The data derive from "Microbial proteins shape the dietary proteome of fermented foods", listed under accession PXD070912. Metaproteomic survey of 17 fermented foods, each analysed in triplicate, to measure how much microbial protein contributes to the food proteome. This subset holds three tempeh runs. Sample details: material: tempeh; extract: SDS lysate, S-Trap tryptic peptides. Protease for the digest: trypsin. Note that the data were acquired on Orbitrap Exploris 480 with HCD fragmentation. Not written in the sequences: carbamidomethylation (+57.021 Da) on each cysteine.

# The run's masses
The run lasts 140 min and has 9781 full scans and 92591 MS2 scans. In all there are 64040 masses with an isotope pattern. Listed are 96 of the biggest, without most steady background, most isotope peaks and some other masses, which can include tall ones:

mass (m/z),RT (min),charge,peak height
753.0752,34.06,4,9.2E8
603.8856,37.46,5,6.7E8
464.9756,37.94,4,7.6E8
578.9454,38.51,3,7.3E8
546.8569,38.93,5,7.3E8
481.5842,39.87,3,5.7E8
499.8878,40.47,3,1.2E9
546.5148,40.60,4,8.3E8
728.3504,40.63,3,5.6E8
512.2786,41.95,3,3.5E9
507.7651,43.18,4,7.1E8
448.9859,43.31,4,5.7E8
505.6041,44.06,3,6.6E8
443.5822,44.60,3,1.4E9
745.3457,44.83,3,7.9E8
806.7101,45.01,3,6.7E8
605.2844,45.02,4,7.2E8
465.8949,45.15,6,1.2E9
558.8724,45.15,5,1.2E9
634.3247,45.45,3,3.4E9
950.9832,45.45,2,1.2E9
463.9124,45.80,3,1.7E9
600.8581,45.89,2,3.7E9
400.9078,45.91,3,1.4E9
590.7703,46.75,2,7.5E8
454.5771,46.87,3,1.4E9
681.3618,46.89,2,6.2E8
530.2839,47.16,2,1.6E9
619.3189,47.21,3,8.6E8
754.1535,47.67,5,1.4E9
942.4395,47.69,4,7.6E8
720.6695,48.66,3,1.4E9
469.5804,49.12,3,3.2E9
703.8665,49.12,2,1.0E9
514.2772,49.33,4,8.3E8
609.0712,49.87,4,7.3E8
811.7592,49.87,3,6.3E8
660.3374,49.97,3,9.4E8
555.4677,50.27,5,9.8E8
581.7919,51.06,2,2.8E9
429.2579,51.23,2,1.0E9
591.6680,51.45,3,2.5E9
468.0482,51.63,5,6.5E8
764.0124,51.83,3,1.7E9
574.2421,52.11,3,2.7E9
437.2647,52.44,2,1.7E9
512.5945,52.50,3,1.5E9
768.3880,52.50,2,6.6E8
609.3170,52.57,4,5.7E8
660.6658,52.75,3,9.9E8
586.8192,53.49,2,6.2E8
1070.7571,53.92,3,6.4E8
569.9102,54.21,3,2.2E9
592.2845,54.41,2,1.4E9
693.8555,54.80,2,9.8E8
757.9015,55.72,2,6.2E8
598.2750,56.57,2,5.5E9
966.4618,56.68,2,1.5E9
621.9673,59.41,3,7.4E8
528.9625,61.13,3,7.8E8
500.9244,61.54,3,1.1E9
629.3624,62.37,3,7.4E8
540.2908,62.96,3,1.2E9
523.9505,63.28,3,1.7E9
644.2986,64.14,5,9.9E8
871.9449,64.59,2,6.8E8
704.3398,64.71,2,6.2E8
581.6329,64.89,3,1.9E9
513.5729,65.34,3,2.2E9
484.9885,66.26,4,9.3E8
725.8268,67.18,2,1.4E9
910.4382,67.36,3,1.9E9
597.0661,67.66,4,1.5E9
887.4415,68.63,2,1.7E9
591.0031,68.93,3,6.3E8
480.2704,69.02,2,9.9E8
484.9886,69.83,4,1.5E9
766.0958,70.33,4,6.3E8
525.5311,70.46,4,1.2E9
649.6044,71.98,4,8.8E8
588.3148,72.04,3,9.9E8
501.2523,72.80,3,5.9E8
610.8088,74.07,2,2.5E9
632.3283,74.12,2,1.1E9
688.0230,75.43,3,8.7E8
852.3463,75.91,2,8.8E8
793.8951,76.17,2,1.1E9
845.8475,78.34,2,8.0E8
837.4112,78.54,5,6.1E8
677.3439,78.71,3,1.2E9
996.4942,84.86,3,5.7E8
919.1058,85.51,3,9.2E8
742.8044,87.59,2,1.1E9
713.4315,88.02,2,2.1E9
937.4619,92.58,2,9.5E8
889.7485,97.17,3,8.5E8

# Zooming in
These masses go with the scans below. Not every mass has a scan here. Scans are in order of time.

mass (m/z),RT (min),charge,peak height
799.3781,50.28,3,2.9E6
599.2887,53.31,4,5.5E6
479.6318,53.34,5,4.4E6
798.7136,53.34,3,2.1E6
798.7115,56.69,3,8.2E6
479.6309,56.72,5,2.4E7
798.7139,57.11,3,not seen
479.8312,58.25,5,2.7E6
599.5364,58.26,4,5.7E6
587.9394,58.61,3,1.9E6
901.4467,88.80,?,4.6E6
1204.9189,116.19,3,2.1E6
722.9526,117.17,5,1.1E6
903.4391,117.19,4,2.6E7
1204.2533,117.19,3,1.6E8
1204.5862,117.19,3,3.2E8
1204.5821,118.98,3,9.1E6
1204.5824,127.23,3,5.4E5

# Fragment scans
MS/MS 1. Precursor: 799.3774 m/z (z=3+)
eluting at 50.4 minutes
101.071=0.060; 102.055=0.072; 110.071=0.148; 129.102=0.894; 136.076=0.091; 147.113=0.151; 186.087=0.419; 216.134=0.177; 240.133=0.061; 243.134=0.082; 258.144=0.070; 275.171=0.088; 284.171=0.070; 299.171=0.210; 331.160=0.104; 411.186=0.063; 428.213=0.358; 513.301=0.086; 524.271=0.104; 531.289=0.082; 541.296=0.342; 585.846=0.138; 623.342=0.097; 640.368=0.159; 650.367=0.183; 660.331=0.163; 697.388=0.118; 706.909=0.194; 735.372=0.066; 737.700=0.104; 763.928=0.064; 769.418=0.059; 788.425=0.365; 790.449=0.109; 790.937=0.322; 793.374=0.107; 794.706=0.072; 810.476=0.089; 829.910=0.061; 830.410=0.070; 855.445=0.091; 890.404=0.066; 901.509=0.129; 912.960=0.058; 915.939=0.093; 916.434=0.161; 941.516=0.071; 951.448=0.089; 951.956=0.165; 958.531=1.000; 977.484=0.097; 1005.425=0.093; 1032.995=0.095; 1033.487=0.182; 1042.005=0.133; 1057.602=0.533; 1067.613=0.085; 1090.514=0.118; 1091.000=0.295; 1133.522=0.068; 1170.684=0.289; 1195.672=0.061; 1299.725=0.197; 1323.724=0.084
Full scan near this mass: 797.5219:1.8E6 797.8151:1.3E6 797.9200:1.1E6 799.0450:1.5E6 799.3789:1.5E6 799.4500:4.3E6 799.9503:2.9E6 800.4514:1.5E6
Interpretation: SKDYAGDAVQNIKDYAN(+0.98)DAAHK at M+1, leaning; SKDYAGDAVQN(+0.98)IKDYAN(+0.98)DAAHK, doubtful
Ion assignments under the best match:
mz,ion
101.07,immonium Q
110.07,immonium H
129.10,y1-H2O
136.08,immonium Y
147.11,y1
216.13,b2
284.17,y2
331.16,b3
793.37,parent-NH3³⁺
829.91,y15²⁺
830.41,y15²⁺+i
890.40,y8
915.94,y17²⁺
916.43,y17²⁺+i
951.45,y18²⁺
951.96,y18²⁺+i
1005.43,y9
1033.00,y19²⁺
1090.51,y20²⁺
1133.52,y10

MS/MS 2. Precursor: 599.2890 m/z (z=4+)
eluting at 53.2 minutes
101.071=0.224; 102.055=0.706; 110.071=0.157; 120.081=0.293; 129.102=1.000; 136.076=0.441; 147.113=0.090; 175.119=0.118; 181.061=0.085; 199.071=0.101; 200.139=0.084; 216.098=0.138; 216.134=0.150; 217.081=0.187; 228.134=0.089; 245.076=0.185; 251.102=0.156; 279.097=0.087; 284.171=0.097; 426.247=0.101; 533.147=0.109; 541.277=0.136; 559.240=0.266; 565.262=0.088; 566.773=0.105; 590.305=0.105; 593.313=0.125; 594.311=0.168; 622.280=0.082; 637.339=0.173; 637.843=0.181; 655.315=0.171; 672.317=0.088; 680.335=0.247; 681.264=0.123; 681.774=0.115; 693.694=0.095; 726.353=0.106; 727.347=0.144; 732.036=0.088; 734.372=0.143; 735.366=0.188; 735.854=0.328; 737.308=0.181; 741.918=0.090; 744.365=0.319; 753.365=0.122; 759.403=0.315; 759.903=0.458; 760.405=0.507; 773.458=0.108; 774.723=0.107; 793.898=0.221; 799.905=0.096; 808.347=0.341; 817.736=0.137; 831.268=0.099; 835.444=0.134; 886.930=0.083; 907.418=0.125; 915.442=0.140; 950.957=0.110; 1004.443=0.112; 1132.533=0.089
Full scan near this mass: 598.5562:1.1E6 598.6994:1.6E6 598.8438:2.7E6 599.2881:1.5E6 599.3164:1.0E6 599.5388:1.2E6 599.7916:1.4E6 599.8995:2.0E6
Interpretation: SKDYAGDAVQNIKDYANDAAHK, confident
Ion assignments:
mz,ion
101.07,immonium Q
110.07,immonium H
129.10,y1-H2O
136.08,immonium Y
147.11,y1
216.13,b2
284.17,y2
426.25,y4
541.28,y5
565.26,b5
566.77,y10²⁺
622.28,b6
655.32,y6
680.34,y12²⁺
726.35,y7
735.37,y13-H2O²⁺
735.85,y13-NH3²⁺
737.31,b7
744.37,y13²⁺
753.37,b14²⁺
793.90,y14²⁺
808.35,b8
886.93,y16²⁺
907.42,b9
915.44,y17²⁺
950.96,y18²⁺
1004.44,y9
1132.53,y10

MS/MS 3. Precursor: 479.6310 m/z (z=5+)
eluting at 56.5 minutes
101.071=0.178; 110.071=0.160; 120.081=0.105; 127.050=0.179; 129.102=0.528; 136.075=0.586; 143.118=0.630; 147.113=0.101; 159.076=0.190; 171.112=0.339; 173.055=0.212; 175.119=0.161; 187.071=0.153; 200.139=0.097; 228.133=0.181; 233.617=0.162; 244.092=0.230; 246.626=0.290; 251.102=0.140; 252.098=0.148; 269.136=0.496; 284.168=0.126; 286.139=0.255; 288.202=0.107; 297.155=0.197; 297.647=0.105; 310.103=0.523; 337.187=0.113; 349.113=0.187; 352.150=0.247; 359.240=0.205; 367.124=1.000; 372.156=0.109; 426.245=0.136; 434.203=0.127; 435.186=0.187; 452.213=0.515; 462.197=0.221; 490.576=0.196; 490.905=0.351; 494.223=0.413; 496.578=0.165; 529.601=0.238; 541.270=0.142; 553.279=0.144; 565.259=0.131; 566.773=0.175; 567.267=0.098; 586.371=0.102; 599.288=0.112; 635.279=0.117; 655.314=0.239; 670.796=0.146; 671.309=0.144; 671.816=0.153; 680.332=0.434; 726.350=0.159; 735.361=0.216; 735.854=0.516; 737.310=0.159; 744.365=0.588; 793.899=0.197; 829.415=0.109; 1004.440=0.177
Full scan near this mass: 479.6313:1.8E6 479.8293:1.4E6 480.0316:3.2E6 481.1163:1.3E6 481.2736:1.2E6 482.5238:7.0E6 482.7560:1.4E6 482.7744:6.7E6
Same neutral mass as scan 2, in a different charge state, but 3 min later. Recurring here: scan 2's y5, y6, y7, y9, y10²⁺, y12²⁺, y13²⁺ and y14²⁺.
Interpretation: SKDYAGDAVQNIKDYANDAAHK, confident
Ion assignments:
mz,ion
101.07,immonium Q
110.07,immonium H
129.10,y1-H2O
136.08,immonium Y
147.11,y1
244.09,int. AGD
284.17,y2
286.14,int. DAV
426.25,y4
494.22,b4
496.58,y13³⁺
529.60,y14³⁺
541.27,y5
553.28,y15³⁺
565.26,b5
566.77,y10²⁺
599.29,parent⁴⁺
655.31,y6
671.82,y12-NH3²⁺
680.33,y12²⁺
726.35,y7
735.36,y13-H2O²⁺
735.85,y13-NH3²⁺
737.31,b7
744.37,y13²⁺
793.90,y14²⁺
829.42,y15²⁺
1004.44,y9

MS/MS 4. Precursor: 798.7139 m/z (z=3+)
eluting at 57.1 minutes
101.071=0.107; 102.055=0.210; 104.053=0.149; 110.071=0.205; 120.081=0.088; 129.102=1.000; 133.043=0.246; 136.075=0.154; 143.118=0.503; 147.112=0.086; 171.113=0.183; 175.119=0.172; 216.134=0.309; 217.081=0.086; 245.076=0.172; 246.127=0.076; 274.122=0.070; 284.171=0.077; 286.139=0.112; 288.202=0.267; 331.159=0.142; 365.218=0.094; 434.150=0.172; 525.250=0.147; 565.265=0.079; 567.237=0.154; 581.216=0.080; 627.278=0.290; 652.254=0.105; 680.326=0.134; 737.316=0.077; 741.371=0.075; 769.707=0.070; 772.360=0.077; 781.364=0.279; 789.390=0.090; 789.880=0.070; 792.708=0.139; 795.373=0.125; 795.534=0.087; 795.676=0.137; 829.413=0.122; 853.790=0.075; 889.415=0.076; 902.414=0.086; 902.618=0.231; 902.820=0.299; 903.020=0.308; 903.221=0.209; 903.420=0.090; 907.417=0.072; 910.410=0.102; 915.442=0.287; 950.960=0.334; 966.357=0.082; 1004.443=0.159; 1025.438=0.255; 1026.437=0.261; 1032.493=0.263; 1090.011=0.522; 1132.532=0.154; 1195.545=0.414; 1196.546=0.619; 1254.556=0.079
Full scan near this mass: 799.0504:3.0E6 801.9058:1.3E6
Same neutral mass as scan 3, at another charge. Shared peaks include that scan's b5, b7, y1, y2, y9 and y15²⁺.
Interpretation: SKDYAGDAVQNIKDYANDAAHK, confident
Ion assignments:
mz,ion
101.07,immonium Q
110.07,immonium H
129.10,y1-H2O
136.08,immonium Y
147.11,y1
216.13,b2
284.17,y2
286.14,int. DAV
331.16,b3
565.27,b5
737.32,b7
769.71,y21³⁺
792.71,parent-H2O³⁺
829.41,y15²⁺
889.42,y8
907.42,b9
915.44,y17²⁺
950.96,y18²⁺
1004.44,y9
1032.49,y19²⁺
1090.01,y20²⁺
1132.53,y10

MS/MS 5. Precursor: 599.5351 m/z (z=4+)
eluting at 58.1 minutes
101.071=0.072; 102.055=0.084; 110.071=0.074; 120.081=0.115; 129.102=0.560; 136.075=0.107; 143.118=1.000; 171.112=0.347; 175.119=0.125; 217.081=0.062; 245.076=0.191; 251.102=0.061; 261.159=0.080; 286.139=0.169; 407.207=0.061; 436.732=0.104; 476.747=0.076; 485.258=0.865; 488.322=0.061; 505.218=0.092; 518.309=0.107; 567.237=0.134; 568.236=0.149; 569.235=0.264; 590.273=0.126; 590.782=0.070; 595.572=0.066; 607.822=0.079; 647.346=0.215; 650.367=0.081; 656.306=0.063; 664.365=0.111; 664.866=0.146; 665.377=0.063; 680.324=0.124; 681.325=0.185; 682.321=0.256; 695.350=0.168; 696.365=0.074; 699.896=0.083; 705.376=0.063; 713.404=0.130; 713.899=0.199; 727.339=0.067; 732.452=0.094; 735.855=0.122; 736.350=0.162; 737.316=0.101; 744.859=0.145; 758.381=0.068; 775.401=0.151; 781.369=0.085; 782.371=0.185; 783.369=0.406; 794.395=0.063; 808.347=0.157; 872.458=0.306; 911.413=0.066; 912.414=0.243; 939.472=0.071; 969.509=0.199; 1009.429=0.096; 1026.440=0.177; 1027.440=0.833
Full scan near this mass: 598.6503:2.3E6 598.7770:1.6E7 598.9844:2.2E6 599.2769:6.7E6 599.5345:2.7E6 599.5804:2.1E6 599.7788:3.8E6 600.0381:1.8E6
Against scan 2, this peptide measures about 0.98 Da heavier. Recurring here: that scan's b7 and b8. Shifted by that mass, divided by the ion's charge: scan 2's y6 to 656.31, y7 to 727.34, y13²⁺ to 744.86, y14²⁺ to 794.40.
Interpretation: SKDYAGDAVQNIKDYAN(+0.98)DAAHK, tentative
Ion assignments:
mz,ion
101.07,immonium Q
110.07,immonium H
129.10,y1-H2O
136.08,immonium Y
656.31,y6
727.34,y7
735.86,y13-H2O²⁺
736.35,y13-NH3²⁺
737.32,b7
744.86,y13²⁺
794.40,y14²⁺
808.35,b8

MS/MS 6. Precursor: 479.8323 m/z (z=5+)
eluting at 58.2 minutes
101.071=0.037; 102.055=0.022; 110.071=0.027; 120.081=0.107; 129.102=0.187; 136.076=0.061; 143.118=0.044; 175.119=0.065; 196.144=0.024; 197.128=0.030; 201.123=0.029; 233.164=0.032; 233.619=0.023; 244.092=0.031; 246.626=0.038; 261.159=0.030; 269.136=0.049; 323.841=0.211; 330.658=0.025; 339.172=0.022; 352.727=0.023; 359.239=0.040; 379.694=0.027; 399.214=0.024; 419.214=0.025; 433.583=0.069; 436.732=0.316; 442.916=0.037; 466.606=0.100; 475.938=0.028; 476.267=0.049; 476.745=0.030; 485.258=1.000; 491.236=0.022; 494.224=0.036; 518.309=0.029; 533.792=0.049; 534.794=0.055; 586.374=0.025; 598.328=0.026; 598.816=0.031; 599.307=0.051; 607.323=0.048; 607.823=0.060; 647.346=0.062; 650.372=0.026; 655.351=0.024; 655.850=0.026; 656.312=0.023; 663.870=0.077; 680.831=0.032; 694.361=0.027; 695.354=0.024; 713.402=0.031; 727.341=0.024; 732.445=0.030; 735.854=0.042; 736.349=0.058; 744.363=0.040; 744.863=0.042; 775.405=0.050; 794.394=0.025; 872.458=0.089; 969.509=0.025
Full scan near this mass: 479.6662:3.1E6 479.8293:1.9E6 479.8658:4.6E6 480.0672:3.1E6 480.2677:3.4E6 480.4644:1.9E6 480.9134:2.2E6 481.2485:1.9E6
Relative to scan 2, the neutral mass is about 1.00 Da heavier. Moved by the same mass, divided by the ion's charge: that scan's y7 to 727.34, y12²⁺ to 680.83, y13²⁺ to 744.86, y14²⁺ to 794.39.
Interpretation: SKDYAGDAVQNIKDYAN(+0.98)DAAHK, tentative
Ion assignments:
mz,ion
101.07,immonium Q
110.07,immonium H
129.10,y1-H2O
136.08,immonium Y
494.22,b4
680.83,y12²⁺
727.34,y7
735.85,y13-H2O²⁺
736.35,y13-NH3²⁺
744.36,b14-H2O²⁺
744.86,y13²⁺
794.39,y14²⁺

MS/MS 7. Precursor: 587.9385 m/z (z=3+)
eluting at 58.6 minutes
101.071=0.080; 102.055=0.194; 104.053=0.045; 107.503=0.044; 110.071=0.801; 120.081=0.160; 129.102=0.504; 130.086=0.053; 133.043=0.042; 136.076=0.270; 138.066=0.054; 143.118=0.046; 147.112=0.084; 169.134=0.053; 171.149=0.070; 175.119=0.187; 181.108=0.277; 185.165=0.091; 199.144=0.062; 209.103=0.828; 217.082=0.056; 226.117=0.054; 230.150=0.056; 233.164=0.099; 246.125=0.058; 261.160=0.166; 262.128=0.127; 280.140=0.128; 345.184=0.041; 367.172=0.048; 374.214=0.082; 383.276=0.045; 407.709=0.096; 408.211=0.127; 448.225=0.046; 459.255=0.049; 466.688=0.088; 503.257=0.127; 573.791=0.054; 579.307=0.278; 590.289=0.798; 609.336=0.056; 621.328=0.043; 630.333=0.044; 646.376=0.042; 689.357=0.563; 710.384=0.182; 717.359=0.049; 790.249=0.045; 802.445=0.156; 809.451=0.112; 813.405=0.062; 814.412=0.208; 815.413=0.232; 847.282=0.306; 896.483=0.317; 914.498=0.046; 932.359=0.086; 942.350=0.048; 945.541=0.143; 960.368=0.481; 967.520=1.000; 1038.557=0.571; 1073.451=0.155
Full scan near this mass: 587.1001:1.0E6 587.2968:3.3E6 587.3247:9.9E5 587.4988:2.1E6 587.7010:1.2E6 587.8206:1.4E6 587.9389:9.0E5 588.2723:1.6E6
Interpretation: SDGHDDYGLLVSEQAR, confident
Ion assignments:
mz,ion
101.07,immonium Q
102.06,immonium E
110.07,immonium H
136.08,immonium Y
175.12,y1
345.18,y6²⁺
374.21,y3
503.26,y4
590.29,y5
689.36,y6
802.45,y7
847.28,b8
942.35,b9-H2O
960.37,b9
1073.45,b10

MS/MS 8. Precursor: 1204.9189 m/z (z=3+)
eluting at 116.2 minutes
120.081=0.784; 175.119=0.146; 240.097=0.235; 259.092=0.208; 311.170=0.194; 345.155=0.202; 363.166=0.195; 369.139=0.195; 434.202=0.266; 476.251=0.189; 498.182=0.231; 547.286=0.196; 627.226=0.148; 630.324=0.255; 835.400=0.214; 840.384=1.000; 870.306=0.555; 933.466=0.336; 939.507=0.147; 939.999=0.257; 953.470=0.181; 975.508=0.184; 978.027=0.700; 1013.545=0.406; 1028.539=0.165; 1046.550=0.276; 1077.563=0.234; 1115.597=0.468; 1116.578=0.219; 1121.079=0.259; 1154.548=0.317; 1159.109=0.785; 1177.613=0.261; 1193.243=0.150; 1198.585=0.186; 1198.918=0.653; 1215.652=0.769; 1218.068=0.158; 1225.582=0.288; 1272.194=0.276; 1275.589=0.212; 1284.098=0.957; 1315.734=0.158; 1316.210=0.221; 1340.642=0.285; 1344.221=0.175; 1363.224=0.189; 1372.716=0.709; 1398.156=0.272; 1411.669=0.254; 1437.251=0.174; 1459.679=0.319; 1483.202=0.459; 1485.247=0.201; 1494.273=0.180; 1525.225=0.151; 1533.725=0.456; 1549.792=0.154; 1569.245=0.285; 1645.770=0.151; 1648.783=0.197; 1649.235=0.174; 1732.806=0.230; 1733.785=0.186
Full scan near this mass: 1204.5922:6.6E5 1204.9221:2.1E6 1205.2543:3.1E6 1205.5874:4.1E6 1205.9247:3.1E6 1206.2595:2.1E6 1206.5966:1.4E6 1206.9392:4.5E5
Interpretation: QQEEEN(+0.98)EGSNILSGFAPEFLKEAFGVN(+0.98)MQIVR, doubtful; QQEEEN(+0.98)EGSNILSGFAPEFLKEAFGVNMQ(+0.98)IVR, doubtful; QQEEENEGSN(+0.98)ILSGFAPEFLKEAFGVN(+0.98)MQIVR, doubtful
Ion assignments under the best match:
mz,ion
120.08,immonium F
175.12,y1
240.10,b2-NH3
363.17,int. SGFA
369.14,b3-NH3
476.25,int. KEAF
498.18,b4-NH3
627.23,b5-NH3
870.31,b7-H2O
940.00,y16²⁺
975.51,y17²⁺
1077.56,y19²⁺
1121.08,y20²⁺
1177.61,y21²⁺
1198.92,parent-H2O³⁺
1363.22,y25²⁺
1485.25,y27²⁺
1549.79,y28²⁺

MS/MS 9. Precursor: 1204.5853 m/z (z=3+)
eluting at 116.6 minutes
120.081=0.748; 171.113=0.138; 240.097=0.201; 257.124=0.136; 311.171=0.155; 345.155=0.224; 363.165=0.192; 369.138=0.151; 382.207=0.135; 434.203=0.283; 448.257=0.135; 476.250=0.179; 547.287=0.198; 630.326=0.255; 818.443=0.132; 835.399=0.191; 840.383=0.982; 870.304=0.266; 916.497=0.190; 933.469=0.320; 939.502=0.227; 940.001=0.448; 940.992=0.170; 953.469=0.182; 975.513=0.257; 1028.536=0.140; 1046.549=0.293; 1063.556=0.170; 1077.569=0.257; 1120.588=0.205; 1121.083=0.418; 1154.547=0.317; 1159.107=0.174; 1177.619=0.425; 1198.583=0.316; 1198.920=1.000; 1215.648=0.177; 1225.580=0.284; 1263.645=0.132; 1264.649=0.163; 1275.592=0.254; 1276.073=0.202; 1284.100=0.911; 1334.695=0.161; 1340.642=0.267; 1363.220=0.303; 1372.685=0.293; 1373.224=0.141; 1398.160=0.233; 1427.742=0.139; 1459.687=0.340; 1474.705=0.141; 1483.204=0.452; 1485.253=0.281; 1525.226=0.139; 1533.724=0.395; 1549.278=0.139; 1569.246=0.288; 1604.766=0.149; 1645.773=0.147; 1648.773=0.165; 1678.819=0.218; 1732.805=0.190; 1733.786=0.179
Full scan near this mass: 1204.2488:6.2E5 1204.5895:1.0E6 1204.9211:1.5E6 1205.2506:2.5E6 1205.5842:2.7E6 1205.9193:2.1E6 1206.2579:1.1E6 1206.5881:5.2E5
Interpretation: not identified

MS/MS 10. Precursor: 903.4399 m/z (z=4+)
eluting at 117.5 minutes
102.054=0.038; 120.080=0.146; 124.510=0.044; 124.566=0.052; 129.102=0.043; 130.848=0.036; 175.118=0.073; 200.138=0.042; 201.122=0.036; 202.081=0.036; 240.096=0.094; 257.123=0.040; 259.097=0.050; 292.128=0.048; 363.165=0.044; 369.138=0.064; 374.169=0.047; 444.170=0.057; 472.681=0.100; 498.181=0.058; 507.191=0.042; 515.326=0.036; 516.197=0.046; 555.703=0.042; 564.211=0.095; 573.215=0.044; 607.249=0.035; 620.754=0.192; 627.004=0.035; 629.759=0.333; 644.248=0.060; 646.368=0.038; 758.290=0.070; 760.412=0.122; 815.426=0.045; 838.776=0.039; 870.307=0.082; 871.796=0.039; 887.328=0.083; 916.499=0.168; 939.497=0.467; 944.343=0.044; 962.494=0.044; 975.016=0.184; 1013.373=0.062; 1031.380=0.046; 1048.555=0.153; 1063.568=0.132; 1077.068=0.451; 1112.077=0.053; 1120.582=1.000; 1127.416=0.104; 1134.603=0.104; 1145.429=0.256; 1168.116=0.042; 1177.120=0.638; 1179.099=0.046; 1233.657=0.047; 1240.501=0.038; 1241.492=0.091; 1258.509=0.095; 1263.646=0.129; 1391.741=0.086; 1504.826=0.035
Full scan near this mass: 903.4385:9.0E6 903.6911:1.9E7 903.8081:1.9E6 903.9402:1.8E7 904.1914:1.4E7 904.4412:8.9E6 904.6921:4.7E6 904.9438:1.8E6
Interpretation: QQEEENEGSNILSGFAPEFLKEAFGVNMQIVR, confident
Ion assignments:
mz,ion
102.05,immonium E
120.08,immonium F
175.12,y1
201.12,int. LS
202.08,int. SN
240.10,b2-NH3
257.12,b2
292.13,int. SGF
363.17,int. SGFA
369.14,b3-NH3
374.17,int. PEF
498.18,b4-NH3
515.33,y4
644.25,b5
646.37,y5
758.29,b6
760.41,y6
870.31,b7-NH3
887.33,b7
916.50,y8
939.50,y16²⁺
975.02,y17²⁺
1013.37,b9-H2O
1031.38,b9
1048.56,y18²⁺
1063.57,y9
1077.07,y19²⁺
1120.58,y20²⁺
1127.42,b10-H2O
1134.60,y10
1145.43,b10
1168.12,y21-H2O²⁺
1177.12,y21²⁺
1233.66,y22²⁺
1240.50,b11-H2O
1241.49,b11-NH3
1258.51,b11
1263.65,y11
1391.74,y12
1504.83,y13

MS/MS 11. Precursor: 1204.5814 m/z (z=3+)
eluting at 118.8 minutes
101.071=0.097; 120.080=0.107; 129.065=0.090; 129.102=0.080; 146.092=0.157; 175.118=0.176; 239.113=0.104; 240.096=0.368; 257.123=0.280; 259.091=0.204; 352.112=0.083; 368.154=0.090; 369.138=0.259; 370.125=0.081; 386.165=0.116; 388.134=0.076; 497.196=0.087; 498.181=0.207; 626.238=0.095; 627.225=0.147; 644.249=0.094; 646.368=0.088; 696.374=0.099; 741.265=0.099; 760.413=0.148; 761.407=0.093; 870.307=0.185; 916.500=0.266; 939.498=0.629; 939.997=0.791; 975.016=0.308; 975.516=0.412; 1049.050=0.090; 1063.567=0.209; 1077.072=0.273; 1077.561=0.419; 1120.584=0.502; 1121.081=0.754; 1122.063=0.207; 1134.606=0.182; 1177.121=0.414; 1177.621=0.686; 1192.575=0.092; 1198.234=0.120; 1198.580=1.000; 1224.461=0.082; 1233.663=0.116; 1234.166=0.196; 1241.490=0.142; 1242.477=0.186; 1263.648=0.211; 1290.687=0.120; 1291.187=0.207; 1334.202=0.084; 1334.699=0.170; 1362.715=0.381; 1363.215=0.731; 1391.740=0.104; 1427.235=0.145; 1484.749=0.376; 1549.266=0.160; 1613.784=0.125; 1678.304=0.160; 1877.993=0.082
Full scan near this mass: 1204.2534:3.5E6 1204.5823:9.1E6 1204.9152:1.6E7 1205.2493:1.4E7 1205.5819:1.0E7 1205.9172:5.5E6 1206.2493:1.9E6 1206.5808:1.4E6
Relative to scan 10, this peptide measures about 0.99 Da heavier. Recurring here: scan 10's y11, y12, y16²⁺, y17²⁺, y19²⁺, y20²⁺, y21²⁺ and y22²⁺.
Interpretation: QQEEEN(+0.98)EGSNILSGFAPEFLKEAFGVNMQIVR, fairly confident; QQEEENEGSN(+0.98)ILSGFAPEFLKEAFGVNMQIVR, doubtful
Ion assignments under the best match:
mz,ion
101.07,a1
120.08,immonium F
175.12,y1
239.11,b2-H2O
240.10,b2-NH3
257.12,b2
259.09,int. EE
368.15,b3-H2O
369.14,b3-NH3
370.13,int. EEE-H2O
386.17,b3
388.13,int. EEE
497.20,b4-H2O
498.18,b4-NH3
626.24,b5-H2O
627.23,b5-NH3
644.25,b5
646.37,y5
696.37,y12²⁺
741.27,b6-H2O
760.41,y6
870.31,b7-H2O
916.50,y8
939.50,y16²⁺
940.00,y16²⁺+i
975.02,y17²⁺
975.52,y17²⁺+i
1063.57,y9
1077.07,y19²⁺
1120.58,y20²⁺
1121.08,y20²⁺+i
1134.61,y10
1177.12,y21²⁺
1177.62,y21²⁺+i
1198.58,parent-H2O³⁺
1233.66,y22²⁺
1234.17,y22²⁺+i
1241.49,b11-H2O
1242.48,b11-NH3
1263.65,y11
1290.69,y23²⁺
1291.19,y23²⁺+i
1334.20,y24²⁺
1334.70,y24²⁺+i
1362.72,y25²⁺
1363.22,y25²⁺+i
1391.74,y12
1427.24,y26²⁺
1484.75,y27²⁺
1549.27,y28²⁺
1613.78,y29²⁺
1678.30,y30²⁺
1877.99,y16

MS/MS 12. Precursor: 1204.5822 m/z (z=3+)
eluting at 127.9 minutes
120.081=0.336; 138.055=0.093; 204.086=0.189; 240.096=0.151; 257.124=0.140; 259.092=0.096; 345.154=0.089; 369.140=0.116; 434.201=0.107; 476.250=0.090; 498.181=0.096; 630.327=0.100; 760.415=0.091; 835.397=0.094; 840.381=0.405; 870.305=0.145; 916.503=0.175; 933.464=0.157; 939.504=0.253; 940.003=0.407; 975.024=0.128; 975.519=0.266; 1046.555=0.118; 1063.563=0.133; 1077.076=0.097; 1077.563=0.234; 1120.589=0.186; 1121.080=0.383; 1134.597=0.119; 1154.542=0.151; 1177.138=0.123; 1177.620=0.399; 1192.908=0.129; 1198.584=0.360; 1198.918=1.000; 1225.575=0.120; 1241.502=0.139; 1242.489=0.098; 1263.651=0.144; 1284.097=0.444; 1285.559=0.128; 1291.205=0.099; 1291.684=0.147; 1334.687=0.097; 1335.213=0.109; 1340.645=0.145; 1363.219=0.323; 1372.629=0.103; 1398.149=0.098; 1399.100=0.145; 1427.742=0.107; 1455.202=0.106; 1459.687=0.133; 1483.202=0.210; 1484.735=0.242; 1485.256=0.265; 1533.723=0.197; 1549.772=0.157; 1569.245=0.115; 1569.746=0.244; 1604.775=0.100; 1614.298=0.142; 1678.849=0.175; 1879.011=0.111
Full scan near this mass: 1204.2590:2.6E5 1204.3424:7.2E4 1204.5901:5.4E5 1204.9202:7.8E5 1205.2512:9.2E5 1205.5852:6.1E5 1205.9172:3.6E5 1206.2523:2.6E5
The same precursor as scan 11, but 9 min later. A modification may sit on another residue here, which would move the fragments between the two sites. Recurring here: scan 11's y10, y11, y16²⁺, y17²⁺, y19²⁺, y20²⁺, y21²⁺ and y27²⁺.
Interpretation: QQEEENEGSN(+0.98)ILSGFAPEFLKEAFGVNMQIVR, tentative
Ion assignments:
mz,ion
120.08,immonium F
240.10,b2-NH3
257.12,b2
259.09,int. EE
369.14,b3-NH3
476.25,int. KEAF
498.18,b4-NH3
760.42,y6
870.31,b7-NH3
916.50,y8
939.50,y16²⁺
940.00,y16²⁺+i
975.02,y17²⁺
975.52,y17²⁺+i
1046.56,y9-NH3
1063.56,y9
1077.08,y19²⁺
1120.59,y20²⁺
1134.60,y10
1177.14,y21²⁺
1198.58,parent-H2O³⁺
1198.92,parent-NH3³⁺
1241.50,b11-H2O
1242.49,b11-NH3
1263.65,y11
1334.69,y24²⁺
1363.22,y25²⁺
1427.74,y26²⁺
1484.74,y27²⁺
1604.78,y29-H2O²⁺

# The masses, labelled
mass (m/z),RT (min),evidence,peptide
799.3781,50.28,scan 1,SKDYAGDAVQNIKDYAN(+0.98)DAAHK at M+1 (modification uncertain)
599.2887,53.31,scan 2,SKDYAGDAVQNIKDYANDAAHK
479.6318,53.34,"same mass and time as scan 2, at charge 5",SKDYAGDAVQNIKDYANDAAHK
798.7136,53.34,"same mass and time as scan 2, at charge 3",SKDYAGDAVQNIKDYANDAAHK
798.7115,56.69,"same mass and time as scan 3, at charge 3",SKDYAGDAVQNIKDYANDAAHK
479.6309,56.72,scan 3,SKDYAGDAVQNIKDYANDAAHK
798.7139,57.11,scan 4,SKDYAGDAVQNIKDYANDAAHK
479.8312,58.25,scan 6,SKDYAGDAVQNIKDYAN(+0.98)DAAHK (uncertain)
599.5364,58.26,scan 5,SKDYAGDAVQNIKDYAN(+0.98)DAAHK (uncertain)
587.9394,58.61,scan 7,SDGHDDYGLLVSEQAR
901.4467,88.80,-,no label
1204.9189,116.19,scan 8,QQEEEN(+0.98)EGSNILSGFAPEFLKEAFGVN(+0.98)MQIVR (only a guess)
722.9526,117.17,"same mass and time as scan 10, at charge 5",QQEEENEGSNILSGFAPEFLKEAFGVNMQIVR
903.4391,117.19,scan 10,QQEEENEGSNILSGFAPEFLKEAFGVNMQIVR
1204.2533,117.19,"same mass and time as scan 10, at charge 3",QQEEENEGSNILSGFAPEFLKEAFGVNMQIVR
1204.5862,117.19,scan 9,no label
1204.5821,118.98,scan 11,QQEEEN(+0.98)EGSNILSGFAPEFLKEAFGVNMQIVR (site uncertain)
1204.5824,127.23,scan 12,QQEEENEGSN(+0.98)ILSGFAPEFLKEAFGVNMQIVR (uncertain)